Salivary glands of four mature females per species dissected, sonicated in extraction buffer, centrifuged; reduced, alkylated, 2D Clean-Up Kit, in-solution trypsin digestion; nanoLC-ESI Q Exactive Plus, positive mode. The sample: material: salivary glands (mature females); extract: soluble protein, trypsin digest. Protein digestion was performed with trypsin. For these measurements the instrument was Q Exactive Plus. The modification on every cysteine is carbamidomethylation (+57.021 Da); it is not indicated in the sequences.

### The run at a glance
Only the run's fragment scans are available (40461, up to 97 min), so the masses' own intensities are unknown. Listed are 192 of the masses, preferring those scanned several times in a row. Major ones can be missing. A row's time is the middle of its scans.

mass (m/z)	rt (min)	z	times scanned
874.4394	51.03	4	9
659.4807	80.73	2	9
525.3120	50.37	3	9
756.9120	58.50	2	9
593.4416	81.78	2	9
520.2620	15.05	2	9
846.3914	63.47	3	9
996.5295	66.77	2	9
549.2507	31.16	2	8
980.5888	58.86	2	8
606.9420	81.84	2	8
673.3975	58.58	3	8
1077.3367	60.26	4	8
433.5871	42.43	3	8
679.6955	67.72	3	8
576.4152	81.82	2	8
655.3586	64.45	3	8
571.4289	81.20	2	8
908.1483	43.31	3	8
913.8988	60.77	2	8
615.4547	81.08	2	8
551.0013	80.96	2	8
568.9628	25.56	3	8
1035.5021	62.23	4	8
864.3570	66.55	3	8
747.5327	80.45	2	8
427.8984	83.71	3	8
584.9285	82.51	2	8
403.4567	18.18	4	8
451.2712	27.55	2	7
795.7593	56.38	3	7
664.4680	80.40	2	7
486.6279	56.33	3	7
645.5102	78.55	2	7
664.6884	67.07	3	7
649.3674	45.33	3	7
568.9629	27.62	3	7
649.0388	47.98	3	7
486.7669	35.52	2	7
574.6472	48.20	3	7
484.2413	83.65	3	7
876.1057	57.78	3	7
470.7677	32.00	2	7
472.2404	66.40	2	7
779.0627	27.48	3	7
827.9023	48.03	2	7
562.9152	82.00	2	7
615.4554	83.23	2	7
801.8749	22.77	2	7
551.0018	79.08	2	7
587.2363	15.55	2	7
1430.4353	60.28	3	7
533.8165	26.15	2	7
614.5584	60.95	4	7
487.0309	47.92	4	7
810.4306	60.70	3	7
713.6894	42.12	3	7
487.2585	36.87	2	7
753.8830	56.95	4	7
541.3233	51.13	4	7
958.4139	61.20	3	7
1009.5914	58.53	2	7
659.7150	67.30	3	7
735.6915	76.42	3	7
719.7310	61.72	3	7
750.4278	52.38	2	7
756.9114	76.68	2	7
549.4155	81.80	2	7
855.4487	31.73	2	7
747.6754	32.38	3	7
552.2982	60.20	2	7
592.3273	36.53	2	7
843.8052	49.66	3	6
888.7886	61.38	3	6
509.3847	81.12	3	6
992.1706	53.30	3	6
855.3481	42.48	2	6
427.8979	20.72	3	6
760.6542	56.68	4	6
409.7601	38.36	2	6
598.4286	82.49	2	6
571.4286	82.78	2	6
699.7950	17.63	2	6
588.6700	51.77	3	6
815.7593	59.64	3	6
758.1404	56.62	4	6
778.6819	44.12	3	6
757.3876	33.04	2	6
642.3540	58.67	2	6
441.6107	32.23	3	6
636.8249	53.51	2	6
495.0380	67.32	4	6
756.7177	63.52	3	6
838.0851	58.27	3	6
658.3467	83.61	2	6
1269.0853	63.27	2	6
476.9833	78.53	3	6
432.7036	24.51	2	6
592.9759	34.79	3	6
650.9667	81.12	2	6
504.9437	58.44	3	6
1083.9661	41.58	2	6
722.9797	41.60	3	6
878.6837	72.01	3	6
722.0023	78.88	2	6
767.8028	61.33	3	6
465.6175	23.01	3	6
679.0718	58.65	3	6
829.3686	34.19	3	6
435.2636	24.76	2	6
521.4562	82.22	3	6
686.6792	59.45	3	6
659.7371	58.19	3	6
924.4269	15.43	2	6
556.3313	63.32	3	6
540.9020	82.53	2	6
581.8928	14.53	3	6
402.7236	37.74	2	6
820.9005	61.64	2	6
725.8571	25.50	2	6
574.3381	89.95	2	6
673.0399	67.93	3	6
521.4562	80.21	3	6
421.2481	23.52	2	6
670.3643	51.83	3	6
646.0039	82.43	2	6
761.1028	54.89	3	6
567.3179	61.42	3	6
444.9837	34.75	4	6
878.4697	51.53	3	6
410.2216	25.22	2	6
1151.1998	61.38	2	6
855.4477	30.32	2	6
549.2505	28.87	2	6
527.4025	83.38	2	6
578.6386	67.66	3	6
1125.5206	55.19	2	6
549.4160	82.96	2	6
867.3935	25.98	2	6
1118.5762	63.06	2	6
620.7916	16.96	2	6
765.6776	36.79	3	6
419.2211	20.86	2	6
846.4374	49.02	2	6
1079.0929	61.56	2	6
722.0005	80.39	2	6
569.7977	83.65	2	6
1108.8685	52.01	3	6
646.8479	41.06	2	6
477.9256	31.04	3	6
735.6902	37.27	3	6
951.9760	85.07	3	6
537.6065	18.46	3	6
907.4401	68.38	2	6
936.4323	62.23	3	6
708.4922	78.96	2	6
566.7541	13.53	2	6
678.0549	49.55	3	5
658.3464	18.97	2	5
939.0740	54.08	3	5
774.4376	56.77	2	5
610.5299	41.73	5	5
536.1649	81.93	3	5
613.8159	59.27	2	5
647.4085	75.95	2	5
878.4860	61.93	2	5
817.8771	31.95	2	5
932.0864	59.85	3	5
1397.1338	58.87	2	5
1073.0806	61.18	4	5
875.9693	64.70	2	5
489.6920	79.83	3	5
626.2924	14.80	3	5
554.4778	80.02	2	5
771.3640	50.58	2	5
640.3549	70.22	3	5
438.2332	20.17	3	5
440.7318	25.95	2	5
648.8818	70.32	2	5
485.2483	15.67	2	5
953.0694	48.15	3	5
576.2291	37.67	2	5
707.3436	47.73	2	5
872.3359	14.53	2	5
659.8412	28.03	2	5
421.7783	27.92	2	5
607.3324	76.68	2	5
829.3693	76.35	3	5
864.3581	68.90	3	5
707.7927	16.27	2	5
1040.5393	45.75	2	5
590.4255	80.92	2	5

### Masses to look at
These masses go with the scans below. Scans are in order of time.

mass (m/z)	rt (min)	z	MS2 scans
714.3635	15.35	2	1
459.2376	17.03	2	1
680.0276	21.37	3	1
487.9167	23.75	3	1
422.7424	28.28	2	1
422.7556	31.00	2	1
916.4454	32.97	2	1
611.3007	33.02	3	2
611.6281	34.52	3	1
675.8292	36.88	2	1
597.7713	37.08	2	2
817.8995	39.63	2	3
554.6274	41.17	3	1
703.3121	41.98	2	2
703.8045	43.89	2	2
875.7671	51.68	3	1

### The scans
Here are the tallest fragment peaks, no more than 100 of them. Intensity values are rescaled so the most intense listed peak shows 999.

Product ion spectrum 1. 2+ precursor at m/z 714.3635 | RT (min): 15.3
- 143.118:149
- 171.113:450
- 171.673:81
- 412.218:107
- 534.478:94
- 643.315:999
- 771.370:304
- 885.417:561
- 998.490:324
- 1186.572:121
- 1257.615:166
Interpreted peaks:
* 143.12 = a2
* 171.11 = b2
* 412.22 = b5-18
* 643.32 = y5
* 771.37 = y6
* 885.42 = y7
* 998.49 = y8
* 1186.57 = y10
* 1257.62 = y11
Best match: AVASTLNQPEQNR
Estimated probability: 99%

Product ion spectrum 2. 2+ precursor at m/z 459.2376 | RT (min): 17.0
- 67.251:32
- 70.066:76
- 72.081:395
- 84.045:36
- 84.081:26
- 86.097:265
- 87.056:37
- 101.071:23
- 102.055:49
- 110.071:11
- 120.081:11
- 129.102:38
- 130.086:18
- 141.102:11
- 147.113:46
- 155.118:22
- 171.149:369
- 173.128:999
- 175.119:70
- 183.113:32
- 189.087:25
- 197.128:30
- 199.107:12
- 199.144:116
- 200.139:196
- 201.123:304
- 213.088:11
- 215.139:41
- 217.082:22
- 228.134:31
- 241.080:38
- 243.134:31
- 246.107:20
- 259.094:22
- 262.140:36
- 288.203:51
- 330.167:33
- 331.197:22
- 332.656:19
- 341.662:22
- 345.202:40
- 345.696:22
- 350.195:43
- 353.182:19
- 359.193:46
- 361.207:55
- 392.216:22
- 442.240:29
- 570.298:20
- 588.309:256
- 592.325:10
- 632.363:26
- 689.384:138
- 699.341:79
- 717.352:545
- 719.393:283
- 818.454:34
Interpreted peaks:
* 84.05 = immonium E-18
* 86.10 = immonium L/I
* 87.06 = immonium N
* 102.06 = immonium E
* 173.13 = a2
* 175.12 = y1
* 183.11 = b2-18
* 200.14 = int NL-28
* 201.12 = b2
* 215.14 = int LE-28
* 228.13 = int NL
* 241.08 = int EE-18
* 243.13 = int LE
* 259.09 = int EE
* 288.20 = y2
* 330.17 = b3
* 442.24 = y4-17
* 570.30 = y5-18
* 588.31 = y5
* 699.34 = y6-18
* 717.35 = y6
Best match: SLEEGNLR
Estimated probability: 55%

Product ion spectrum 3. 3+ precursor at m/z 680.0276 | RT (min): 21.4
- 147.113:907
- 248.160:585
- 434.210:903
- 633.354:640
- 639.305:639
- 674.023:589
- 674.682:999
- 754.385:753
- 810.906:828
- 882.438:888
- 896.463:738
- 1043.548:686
Interpreted peaks:
* 147.11 = y1
* 248.16 = y2
* 633.35 = y6
* 674.02 = prec-18^3
* 754.39 = b8
* 810.91 = b16^2
* 882.44 = b9
* 1043.55 = y10
Best match: RPGAVGSD(me)QLSSHVSQVATK
Estimated probability: 20%
Lower-ranked matches: R(me)PGAVGSDQLSSHVSQVATK [15%]

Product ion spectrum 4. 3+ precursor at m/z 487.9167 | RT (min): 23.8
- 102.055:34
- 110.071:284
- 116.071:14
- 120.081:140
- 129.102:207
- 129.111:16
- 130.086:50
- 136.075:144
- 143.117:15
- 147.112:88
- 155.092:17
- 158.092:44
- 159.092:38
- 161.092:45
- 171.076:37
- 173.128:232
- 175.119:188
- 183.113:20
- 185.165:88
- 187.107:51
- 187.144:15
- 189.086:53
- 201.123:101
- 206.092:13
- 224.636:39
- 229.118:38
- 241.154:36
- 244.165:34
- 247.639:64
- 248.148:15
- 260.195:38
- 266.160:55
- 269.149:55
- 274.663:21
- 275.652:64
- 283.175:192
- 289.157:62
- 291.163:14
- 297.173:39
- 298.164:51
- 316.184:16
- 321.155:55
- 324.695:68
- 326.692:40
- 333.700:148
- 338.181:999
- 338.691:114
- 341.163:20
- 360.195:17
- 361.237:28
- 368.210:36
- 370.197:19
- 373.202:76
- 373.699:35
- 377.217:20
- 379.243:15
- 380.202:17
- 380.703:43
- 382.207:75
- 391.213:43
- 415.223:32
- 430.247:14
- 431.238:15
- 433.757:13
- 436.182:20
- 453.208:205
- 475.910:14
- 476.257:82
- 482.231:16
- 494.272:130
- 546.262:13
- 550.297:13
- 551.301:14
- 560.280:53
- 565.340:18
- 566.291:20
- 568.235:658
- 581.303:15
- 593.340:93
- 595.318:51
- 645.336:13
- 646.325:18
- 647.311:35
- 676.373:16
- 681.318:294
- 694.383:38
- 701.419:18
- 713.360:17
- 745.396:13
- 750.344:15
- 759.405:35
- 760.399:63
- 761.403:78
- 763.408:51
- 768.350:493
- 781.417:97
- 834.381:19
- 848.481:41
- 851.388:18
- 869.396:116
Interpreted peaks:
* 110.07 = immonium H
* 136.08 = immonium Y
* 158.09 = y1-17
* 161.09 = int TS-28
* 171.08 = int TS-18
* 173.13 = int VT-28
* 175.12 = y1
* 183.11 = int VT-18
* 189.09 = int TS
* 201.12 = int VT
* 229.12 = int LD
* 247.64 = b4^2
* 248.15 = b2-18
* 266.16 = b2
* 297.17 = b5^2
* 321.16 = y2-17
* 338.18 = y2
* 338.69 = b6-18^2
* 341.16 = y5^2
* 361.24 = b3-18
* 379.24 = b3
* 382.21 = b7-18^2
* 391.21 = b7^2
* 436.18 = y3-17
* 453.21 = y3
* 476.26 = b4-18
* 494.27 = b4
* 565.34 = a5
* 568.24 = y4
* 593.34 = b5
* 676.37 = b6-18
* 681.32 = y5
* 694.38 = b6
* 750.34 = y6-18
* 763.41 = b7-18
* 768.35 = y6
* 781.42 = b7
* 851.39 = y7-18
* 869.40 = y7
Best match: HKLDVTSIDDYR
Estimated probability: 99%

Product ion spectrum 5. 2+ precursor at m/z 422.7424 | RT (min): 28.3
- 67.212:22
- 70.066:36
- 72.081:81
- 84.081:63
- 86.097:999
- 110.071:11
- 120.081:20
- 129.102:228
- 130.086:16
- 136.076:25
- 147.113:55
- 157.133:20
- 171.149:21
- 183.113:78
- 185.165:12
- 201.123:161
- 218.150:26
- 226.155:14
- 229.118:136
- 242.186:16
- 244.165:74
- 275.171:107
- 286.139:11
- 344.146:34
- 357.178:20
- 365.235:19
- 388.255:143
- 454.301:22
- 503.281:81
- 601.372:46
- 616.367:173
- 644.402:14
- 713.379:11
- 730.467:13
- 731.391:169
Interpreted peaks:
* 84.08 = immonium K-17
* 86.10 = immonium L/I
* 129.10 = y1-18
* 130.09 = y1-17
* 147.11 = y1
* 201.12 = a2
* 218.15 = y2
* 229.12 = b2
* 275.17 = y3
* 286.14 = int DIG
* 344.15 = int DLD
* 357.18 = int DIGA
* 388.26 = y4
* 503.28 = y5
* 616.37 = y6
* 713.38 = y7-18
* 731.39 = y7
Best match: LDLDIGAK
Estimated probability: 99%

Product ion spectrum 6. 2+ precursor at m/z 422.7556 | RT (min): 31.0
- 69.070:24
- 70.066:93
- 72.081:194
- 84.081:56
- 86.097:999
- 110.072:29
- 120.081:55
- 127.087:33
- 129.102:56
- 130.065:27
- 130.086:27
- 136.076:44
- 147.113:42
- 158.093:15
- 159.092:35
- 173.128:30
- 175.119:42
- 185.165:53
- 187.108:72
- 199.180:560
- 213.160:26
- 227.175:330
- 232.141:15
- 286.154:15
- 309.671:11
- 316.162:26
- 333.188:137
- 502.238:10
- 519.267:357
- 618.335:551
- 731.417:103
Interpreted peaks:
* 72.08 = immonium V
* 86.10 = immonium L/I
* 158.09 = y1-17
* 159.09 = immonium W
* 175.12 = y1
* 185.17 = int LV-28
* 199.18 = a2
* 213.16 = int LV
* 227.18 = b2
* 232.14 = y2
* 286.15 = int VW
* 309.67 = y5^2
* 316.16 = y3-17
* 333.19 = y3
* 502.24 = y4-17
* 519.27 = y4
* 618.34 = y5
* 731.42 = y6
Best match: ILVWTGR
Estimated probability: 99%

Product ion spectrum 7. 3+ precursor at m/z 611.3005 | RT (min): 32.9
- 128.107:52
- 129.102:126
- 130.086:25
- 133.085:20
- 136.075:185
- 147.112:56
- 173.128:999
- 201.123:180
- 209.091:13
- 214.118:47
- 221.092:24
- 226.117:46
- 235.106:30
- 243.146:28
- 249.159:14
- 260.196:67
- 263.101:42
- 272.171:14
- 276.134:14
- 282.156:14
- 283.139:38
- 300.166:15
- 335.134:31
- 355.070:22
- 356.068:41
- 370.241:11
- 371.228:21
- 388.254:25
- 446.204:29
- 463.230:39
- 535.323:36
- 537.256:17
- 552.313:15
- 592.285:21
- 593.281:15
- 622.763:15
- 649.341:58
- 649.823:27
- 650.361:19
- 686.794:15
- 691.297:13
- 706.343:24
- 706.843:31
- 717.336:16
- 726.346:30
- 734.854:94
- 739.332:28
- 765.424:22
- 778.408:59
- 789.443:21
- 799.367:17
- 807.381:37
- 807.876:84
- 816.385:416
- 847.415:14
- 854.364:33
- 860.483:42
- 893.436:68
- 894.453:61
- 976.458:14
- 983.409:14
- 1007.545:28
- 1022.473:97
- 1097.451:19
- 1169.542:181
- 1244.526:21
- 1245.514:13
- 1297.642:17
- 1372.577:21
Interpreted peaks:
* 129.10 = y1-18
* 130.09 = y1-17
* 136.08 = immonium Y
* 147.11 = y1
* 173.13 = a2
* 201.12 = b2
* 221.09 = int YG
* 243.15 = int NK
* 260.20 = y2
* 276.13 = int FQ
* 300.17 = int GNK
* 335.13 = int YGN
* 370.24 = y3-18
* 371.23 = y3-17
* 388.25 = y3
* 463.23 = int YGNK
* 535.32 = y4
* 706.34 = y11^2
* 706.84 = y11^2 13C
* 726.35 = y12-17^2
* 734.85 = y12^2
* 778.41 = y6
* 807.38 = y13-18^2
* 807.88 = y13-17^2
* 816.39 = y13^2
* 893.44 = y7
* 1022.47 = y8
* 1169.54 = y9
* 1297.64 = y10
Best match: SIYGNKFEDENFQLK
Estimated probability: 99%

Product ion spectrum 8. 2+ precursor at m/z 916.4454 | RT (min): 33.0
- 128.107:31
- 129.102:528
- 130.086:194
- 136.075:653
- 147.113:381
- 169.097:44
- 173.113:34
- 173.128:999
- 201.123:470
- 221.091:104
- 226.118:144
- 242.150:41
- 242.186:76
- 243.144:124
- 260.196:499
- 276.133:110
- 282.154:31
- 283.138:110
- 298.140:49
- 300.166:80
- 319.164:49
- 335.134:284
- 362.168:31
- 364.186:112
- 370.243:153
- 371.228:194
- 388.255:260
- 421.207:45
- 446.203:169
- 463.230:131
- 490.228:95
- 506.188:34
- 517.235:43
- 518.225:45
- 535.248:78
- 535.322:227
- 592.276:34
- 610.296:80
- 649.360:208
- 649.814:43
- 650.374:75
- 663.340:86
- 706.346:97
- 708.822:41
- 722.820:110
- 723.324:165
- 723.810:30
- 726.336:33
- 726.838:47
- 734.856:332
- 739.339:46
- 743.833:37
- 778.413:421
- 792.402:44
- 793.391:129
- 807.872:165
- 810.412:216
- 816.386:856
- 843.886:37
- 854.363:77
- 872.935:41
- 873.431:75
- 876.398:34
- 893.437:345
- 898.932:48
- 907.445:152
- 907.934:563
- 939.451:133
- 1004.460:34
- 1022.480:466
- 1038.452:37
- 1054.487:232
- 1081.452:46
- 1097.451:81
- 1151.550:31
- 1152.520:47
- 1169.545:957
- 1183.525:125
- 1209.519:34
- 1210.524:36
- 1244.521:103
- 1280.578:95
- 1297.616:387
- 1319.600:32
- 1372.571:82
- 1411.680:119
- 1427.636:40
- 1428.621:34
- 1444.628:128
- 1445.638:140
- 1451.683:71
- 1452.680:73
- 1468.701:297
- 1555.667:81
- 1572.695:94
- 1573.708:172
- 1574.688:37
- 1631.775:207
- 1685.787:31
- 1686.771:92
Same neutral mass as scan 7, in a different charge state and at about the same time. Shared peaks include scan 7's y4, y6, y7, y8, y9, y11^2, y12^2 and y13^2.
Interpreted peaks:
* 129.10 = y1-18
* 130.09 = y1-17
* 136.08 = immonium Y
* 147.11 = y1
* 173.13 = a2
* 201.12 = b2
* 221.09 = int YG
* 242.15 = int QL
* 242.19 = y2-18
* 243.14 = int NK
* 260.20 = y2
* 276.13 = int FQ
* 300.17 = int GNK
* 335.13 = int YGN
* 364.19 = b3
* 370.24 = y3-18
* 371.23 = y3-17
* 388.26 = y3
* 421.21 = b4
* 463.23 = int YGNK
* 506.19 = int DENF
* 517.24 = b5-18
* 518.23 = b5-17
* 535.25 = b5
* 535.32 = y4
* 649.36 = y5
* 663.34 = b6
* 706.35 = y11^2
* 722.82 = b12^2
* 723.32 = b12^2 13C
* 726.34 = y12-17^2
* 726.84 = y12-17^2 13C
* 734.86 = y12^2
* 778.41 = y6
* 792.40 = b7-18
* 793.39 = b7-17
* 807.87 = y13-17^2
* 810.41 = b7
* 816.39 = y13^2
* 872.94 = y14^2
* 873.43 = y14^2 13C
* 876.40 = y7-17
* 893.44 = y7
* 907.45 = prec-18^2
* 907.93 = prec-17^2
* 939.45 = b8
* 1004.46 = y8-18
* 1022.48 = y8
* 1054.49 = b9
* 1152.52 = y9-17
* 1169.55 = y9
* 1183.53 = b10
* 1411.68 = y11
* 1444.63 = b12
* 1445.64 = b12 13C
* 1451.68 = y12-17
* 1452.68 = y12-17 13C
* 1468.70 = y12
* 1555.67 = b13-17
* 1572.70 = b13
* 1573.71 = b13 13C
* 1631.78 = y13
* 1685.79 = b14
Best match: SIYGNKFEDENFQLK
Estimated probability: 99%

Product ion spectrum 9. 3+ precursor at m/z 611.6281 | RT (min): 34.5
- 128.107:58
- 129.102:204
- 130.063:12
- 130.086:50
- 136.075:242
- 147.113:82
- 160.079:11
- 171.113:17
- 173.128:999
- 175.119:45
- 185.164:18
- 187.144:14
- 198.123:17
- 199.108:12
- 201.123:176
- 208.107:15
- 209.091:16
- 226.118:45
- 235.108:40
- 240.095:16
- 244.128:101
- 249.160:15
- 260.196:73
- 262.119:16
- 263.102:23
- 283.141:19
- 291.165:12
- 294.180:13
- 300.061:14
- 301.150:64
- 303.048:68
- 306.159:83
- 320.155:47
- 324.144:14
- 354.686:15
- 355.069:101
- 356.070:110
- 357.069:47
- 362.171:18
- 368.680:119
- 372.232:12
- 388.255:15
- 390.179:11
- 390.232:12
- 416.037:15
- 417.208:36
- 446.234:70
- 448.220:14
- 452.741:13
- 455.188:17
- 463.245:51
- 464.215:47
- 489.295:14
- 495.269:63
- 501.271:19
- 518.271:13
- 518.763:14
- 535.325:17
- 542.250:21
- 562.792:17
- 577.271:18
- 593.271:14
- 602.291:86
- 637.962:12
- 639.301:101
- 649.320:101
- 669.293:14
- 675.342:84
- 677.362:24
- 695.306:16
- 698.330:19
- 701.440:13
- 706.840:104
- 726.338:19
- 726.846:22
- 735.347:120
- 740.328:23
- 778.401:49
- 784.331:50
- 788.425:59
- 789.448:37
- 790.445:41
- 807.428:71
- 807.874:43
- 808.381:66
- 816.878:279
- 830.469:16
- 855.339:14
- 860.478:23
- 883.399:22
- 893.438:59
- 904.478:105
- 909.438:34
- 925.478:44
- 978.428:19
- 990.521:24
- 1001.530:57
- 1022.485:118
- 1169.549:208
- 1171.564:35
Against scan 7, this peptide measures about 0.98 Da heavier. Recurring here: that scan's y1, y2, y3, y4, y6, y7, y8 and y9. Shifted by that mass, divided by the ion's charge: that scan's y11^2 to 706.84, y12^2 to 735.35, y13^2 to 816.88.
Interpreted peaks:
* 129.10 = y1-18
* 130.09 = y1-17
* 136.08 = immonium Y
* 147.11 = y1
* 173.13 = a2
* 201.12 = b2
* 244.13 = int N(deam)K
* 260.20 = y2
* 262.12 = int NF
* 301.15 = int GN(deam)K
* 388.26 = y3
* 390.18 = int NFQ
* 448.22 = int GN(deam)KF
* 464.22 = int YGN(deam)K
* 535.33 = y4
* 649.32 = y10^2
* 698.33 = y11-17^2
* 706.84 = y11^2
* 726.34 = y12-18^2
* 726.85 = y12-17^2
* 735.35 = y12^2
* 778.40 = y6
* 807.87 = y13-18^2
* 808.38 = y13-17^2
* 816.88 = y13^2
* 893.44 = y7
* 1022.49 = y8
* 1169.55 = y9
Best match: SIYGN(deam)KFEDENFQLK
Estimated probability: 99%

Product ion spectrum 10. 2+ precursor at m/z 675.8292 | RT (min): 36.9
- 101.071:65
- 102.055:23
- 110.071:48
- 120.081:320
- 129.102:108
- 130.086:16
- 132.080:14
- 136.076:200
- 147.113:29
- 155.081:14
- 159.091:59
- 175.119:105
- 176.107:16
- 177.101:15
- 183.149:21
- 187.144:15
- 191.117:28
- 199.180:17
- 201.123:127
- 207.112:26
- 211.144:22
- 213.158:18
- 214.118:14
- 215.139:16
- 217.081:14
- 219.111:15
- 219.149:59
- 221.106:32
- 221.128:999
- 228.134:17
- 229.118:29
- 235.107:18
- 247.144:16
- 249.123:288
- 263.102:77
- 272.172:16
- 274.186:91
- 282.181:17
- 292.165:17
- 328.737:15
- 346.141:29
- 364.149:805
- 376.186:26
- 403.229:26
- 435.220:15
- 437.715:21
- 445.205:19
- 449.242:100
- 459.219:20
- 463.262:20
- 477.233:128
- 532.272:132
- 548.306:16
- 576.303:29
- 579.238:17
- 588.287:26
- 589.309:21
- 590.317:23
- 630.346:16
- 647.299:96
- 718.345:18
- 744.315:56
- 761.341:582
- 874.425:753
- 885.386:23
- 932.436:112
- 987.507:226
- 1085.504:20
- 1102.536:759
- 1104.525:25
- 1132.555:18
Interpreted peaks:
* 102.06 = immonium E
* 120.08 = immonium F
* 175.12 = y1
* 201.12 = int DI-28
* 221.13 = a2
* 228.13 = int LN
* 229.12 = int DI
* 235.11 = int FD-28
* 249.12 = b2
* 263.10 = int FD
* 274.19 = y2
* 346.14 = b3-18
* 364.15 = b3
* 376.19 = int FDI
* 403.23 = y3
* 437.72 = y7^2
* 449.24 = a4
* 459.22 = b4-18
* 477.23 = b4
* 532.27 = y4
* 590.32 = b5
* 647.30 = y5
* 744.32 = y6-17
* 761.34 = y6
* 874.43 = y7
* 987.51 = y8
* 1085.50 = y9-17
* 1102.54 = y9
Best match: TFDILNDQ(deam)EVR
Estimated probability: 99%

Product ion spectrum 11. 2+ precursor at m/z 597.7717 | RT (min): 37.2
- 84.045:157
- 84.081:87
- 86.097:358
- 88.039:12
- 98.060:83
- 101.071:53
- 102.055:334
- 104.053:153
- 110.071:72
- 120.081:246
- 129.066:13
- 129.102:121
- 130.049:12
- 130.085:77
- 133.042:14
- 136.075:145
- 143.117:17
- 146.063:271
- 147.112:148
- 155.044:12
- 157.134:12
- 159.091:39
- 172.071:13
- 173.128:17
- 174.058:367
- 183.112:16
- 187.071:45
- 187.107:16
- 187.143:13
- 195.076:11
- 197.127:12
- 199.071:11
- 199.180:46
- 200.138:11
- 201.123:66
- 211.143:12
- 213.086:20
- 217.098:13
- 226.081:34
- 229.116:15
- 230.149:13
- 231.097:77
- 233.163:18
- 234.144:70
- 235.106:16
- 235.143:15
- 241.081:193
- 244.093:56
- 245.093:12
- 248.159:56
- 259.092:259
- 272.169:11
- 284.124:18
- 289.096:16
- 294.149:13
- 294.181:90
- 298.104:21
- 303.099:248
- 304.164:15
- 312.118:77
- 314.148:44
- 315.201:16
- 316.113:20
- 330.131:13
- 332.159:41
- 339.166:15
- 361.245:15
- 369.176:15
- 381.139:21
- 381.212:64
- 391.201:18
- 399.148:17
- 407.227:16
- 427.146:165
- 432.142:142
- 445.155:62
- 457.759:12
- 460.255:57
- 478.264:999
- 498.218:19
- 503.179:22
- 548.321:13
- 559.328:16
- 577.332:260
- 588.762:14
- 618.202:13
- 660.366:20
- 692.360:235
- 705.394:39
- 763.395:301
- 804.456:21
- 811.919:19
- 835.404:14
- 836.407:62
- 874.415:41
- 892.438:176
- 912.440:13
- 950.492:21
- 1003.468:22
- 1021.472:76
Interpreted peaks:
* 84.05 = immonium E-18
* 84.08 = immonium K-17
* 88.04 = immonium D
* 102.06 = immonium E
* 104.05 = immonium M
* 120.08 = immonium F
* 129.10 = y1-18
* 130.09 = y1-17
* 146.06 = a1
* 147.11 = y1
* 174.06 = b1
* 187.07 = int AD
* 197.13 = int VP
* 217.10 = int SF-18
* 231.10 = int EE-28
* 235.11 = int SF
* 241.08 = int EE-18
* 259.09 = int EE
* 294.18 = y2
* 298.10 = int EAD-18
* 303.10 = b2
* 312.12 = int EEA-18
* 314.15 = int PSF-18
* 316.11 = int EAD
* 330.13 = int EEA
* 332.16 = int PSF
* 381.21 = y3
* 432.14 = b3
* 445.16 = int EEAD
* 460.26 = y4-18
* 478.26 = y4
* 503.18 = b4
* 577.33 = y5
* 588.76 = prec-18^2
* 618.20 = b5
* 692.36 = y6
* 763.40 = y7
* 892.44 = y8
* 1003.47 = y9-18
* 1021.47 = y9
Best match: (ac)-MEEADVPSFK
Estimated probability: 99%

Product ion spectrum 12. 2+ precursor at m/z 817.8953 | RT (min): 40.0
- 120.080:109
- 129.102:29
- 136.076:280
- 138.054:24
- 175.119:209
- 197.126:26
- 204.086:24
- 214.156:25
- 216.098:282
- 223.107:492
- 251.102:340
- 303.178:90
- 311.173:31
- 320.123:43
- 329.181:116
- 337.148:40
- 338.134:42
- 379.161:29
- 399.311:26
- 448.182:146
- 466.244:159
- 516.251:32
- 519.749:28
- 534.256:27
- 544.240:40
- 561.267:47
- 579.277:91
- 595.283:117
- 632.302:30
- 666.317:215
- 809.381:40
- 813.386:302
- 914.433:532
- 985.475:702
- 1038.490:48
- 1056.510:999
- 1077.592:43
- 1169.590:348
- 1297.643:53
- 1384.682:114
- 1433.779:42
Interpreted peaks:
* 120.08 = immonium F
* 136.08 = immonium Y
* 175.12 = y1
* 216.10 = int SQ
* 223.11 = a2
* 251.10 = b2
* 303.18 = y2
* 311.17 = int SQL-18
* 320.12 = b3-18
* 329.18 = int SQL
* 338.13 = b3
* 379.16 = int YSQ
* 448.18 = b4-18
* 466.24 = y3
* 519.75 = y9-18^2
* 561.27 = b5-18
* 579.28 = b5
* 595.28 = y4
* 632.30 = b6-18
* 666.32 = y5
* 809.38 = prec-17^2
* 813.39 = y6
* 914.43 = y7
* 985.48 = y8
* 1038.49 = y9-18
* 1056.51 = y9
* 1169.59 = y10
* 1297.64 = y11
* 1384.68 = y12
Best match: SYSQLAATFAEYQR
Estimated probability: 99%

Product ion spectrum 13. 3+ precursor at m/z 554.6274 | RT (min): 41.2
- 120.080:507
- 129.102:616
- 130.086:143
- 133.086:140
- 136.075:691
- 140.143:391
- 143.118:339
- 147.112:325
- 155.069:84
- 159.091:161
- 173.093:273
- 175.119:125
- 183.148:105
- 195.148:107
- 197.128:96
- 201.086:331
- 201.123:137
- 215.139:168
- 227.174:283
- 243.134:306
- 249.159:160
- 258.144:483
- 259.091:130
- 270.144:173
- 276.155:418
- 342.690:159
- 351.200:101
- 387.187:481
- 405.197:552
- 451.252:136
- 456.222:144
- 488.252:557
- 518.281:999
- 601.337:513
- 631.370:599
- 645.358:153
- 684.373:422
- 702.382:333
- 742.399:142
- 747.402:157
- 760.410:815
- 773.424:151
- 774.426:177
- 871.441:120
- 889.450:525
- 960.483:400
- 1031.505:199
Interpreted peaks:
* 129.10 = y1-18
* 130.09 = y1-17
* 147.11 = y1
* 173.09 = int TA
* 197.13 = int IT-18
* 201.09 = int AE
* 215.14 = int IT
* 227.17 = int LL
* 243.13 = int EL
* 258.14 = y2-18
* 259.09 = int EE
* 276.16 = y2
* 342.69 = b6-18^2
* 387.19 = y3-18
* 405.20 = y3
* 488.25 = b4
* 518.28 = y4
* 601.34 = b5
* 631.37 = y5
* 684.37 = b6-18
* 702.38 = b6
* 742.40 = y6-18
* 760.41 = y6
* 773.42 = b7
* 871.44 = y7-18
* 889.45 = y7
* 960.48 = y8
* 1031.51 = b9
Best match: KMLDITAEELLEEK
Estimated probability: 99%

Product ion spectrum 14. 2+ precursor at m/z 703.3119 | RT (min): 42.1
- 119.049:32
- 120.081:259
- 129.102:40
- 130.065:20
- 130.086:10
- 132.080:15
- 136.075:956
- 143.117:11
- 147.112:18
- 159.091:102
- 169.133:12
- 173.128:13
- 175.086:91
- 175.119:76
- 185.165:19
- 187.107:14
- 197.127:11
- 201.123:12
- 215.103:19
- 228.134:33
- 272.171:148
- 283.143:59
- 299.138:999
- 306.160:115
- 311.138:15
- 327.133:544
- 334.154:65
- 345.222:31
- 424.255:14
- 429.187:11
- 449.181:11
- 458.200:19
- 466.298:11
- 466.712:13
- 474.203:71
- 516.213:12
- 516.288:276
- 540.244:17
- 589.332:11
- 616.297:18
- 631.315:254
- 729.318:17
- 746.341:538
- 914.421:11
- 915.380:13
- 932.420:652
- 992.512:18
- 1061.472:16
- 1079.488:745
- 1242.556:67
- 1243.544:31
Interpreted peaks:
* 120.08 = immonium F
* 136.08 = immonium Y
* 159.09 = immonium W
* 175.12 = y1
* 283.14 = int YF-28
* 299.14 = a2
* 306.16 = int FW-28
* 311.14 = int YF
* 327.13 = b2
* 334.15 = int FW
* 345.22 = y3
* 449.18 = int FWD
* 458.20 = y8-17^2
* 466.71 = y8^2
* 474.20 = b3
* 516.29 = y5
* 540.24 = y9^2
* 631.32 = y6
* 729.32 = y7-17
* 746.34 = y7
* 932.42 = y8
* 1061.47 = y9-18
* 1079.49 = y9
* 1242.56 = y10
Best match: YYFWDDGNGLR
Estimated probability: 99%

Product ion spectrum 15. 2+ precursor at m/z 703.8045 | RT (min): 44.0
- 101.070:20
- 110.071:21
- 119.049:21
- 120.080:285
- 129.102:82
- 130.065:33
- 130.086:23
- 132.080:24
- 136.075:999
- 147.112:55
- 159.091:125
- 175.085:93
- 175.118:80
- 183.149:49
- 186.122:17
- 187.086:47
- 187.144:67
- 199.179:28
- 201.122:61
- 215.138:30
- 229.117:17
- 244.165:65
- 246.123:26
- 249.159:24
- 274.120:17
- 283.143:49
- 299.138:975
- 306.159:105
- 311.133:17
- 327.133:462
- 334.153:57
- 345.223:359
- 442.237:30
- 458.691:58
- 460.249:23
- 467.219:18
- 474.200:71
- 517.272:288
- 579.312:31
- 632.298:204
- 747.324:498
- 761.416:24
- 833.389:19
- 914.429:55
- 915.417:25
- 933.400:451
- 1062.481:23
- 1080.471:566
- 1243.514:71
Compared with scan 14, the neutral mass is about 0.99 Da heavier. Recurring here: that scan's b2, b3, y1 and y3. Shifted by that mass: that scan's y5 to 517.27, y6 to 632.30, y7 to 747.32, y8 to 933.40, y9 to 1080.47.
Interpreted peaks:
* 120.08 = immonium F
* 136.08 = immonium Y
* 159.09 = immonium W
* 175.12 = y1
* 299.14 = a2
* 306.16 = int FW-28
* 327.13 = b2
* 334.15 = int FW
* 345.22 = y3
* 442.24 = y4-18
* 458.69 = y8-17^2
* 460.25 = y4
* 474.20 = b3
* 517.27 = y5
* 632.30 = y6
* 747.32 = y7
* 933.40 = y8
* 1080.47 = y9
Best match: YYFWDDGN(deam)GLR
Estimated probability: 99%

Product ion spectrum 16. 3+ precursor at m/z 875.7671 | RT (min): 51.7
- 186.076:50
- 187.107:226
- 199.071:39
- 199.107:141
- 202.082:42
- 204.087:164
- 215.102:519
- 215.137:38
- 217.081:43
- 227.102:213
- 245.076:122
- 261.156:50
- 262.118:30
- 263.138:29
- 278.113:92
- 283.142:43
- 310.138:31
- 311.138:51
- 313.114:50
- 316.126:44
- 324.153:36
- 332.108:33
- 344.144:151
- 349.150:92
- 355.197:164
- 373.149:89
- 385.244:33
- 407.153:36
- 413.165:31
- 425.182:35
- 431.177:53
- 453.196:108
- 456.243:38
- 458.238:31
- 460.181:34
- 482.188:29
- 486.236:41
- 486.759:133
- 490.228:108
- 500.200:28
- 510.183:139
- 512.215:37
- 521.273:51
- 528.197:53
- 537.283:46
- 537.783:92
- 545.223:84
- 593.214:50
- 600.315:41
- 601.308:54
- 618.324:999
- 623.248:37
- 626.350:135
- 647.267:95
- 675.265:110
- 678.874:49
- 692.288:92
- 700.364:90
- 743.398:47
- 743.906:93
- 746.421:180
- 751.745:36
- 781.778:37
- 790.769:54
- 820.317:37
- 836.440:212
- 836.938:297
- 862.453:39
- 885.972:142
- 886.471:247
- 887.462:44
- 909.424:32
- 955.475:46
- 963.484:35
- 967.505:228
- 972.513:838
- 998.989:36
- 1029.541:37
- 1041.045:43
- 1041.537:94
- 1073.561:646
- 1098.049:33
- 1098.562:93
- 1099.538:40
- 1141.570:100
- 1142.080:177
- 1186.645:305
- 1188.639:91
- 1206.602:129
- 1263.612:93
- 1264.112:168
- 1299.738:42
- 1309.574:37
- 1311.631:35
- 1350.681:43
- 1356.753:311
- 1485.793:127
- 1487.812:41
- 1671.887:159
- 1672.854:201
Interpreted peaks:
* 187.11 = a2
* 199.07 = int ES-18
* 199.11 = int TP
* 202.08 = int SN
* 215.10 = b2
* 215.14 = int IT
* 217.08 = int ES
* 227.10 = int PE
* 245.08 = int DE
* 261.16 = y2
* 262.12 = int NF
* 263.14 = int YV
* 278.11 = int YN
* 283.14 = int FY-28
* 311.14 = int FY
* 332.11 = int DES
* 344.14 = b3
* 349.15 = int SNF
* 355.20 = int PEK
* 373.15 = int WEG
* 385.24 = int GLIT
* 413.17 = b4-18
* 425.18 = int NFY
* 431.18 = b4
* 456.24 = int TPEK
* 486.24 = int WEGL
* 486.76 = y8^2
* 512.22 = int SNFY
* 521.27 = y4
* 528.20 = b5-17
* 537.28 = y9^2
* 545.22 = b5
* 618.32 = y5
* 675.27 = b6-17
* 678.87 = y12^2
* 692.29 = b6
* 743.40 = y13^2
* 746.42 = y6
* 836.44 = y14^2
* 836.94 = y14^2 13C
* 885.97 = y15^2
* 886.47 = y15^2 13C
* 955.48 = y8-17
* 967.51 = y16^2
* 972.51 = y8
* 1041.05 = y17^2
* 1073.56 = y9
* 1098.05 = y18^2
* 1141.57 = y19^2
* 1142.08 = y19^2 13C
* 1186.65 = y10
* 1263.61 = y21^2
* 1264.11 = y21^2 13C
* 1299.74 = y11
* 1356.75 = y12
* 1485.79 = y13
* 1671.89 = y14
Best match: VDESNFYVWEGLITPEKPPYNK
Estimated probability: 99%

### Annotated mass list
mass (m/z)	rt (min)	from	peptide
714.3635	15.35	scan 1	AVASTLNQPEQNR
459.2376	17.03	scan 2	SLEEGNLR (uncertain)
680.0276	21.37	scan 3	RPGAVGSD(me)QLSSHVSQVATK (only a guess)
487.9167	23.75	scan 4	HKLDVTSIDDYR
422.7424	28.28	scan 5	LDLDIGAK
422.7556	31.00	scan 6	ILVWTGR
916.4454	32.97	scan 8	SIYGNKFEDENFQLK
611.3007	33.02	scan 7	SIYGNKFEDENFQLK
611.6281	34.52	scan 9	SIYGN(deam)KFEDENFQLK
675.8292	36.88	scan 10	TFDILNDQ(deam)EVR
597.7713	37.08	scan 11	(ac)-MEEADVPSFK
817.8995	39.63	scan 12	SYSQLAATFAEYQR
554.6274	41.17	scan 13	KMLDITAEELLEEK
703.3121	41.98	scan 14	YYFWDDGNGLR
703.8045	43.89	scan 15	YYFWDDGN(deam)GLR
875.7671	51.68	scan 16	VDESNFYVWEGLITPEKPPYNK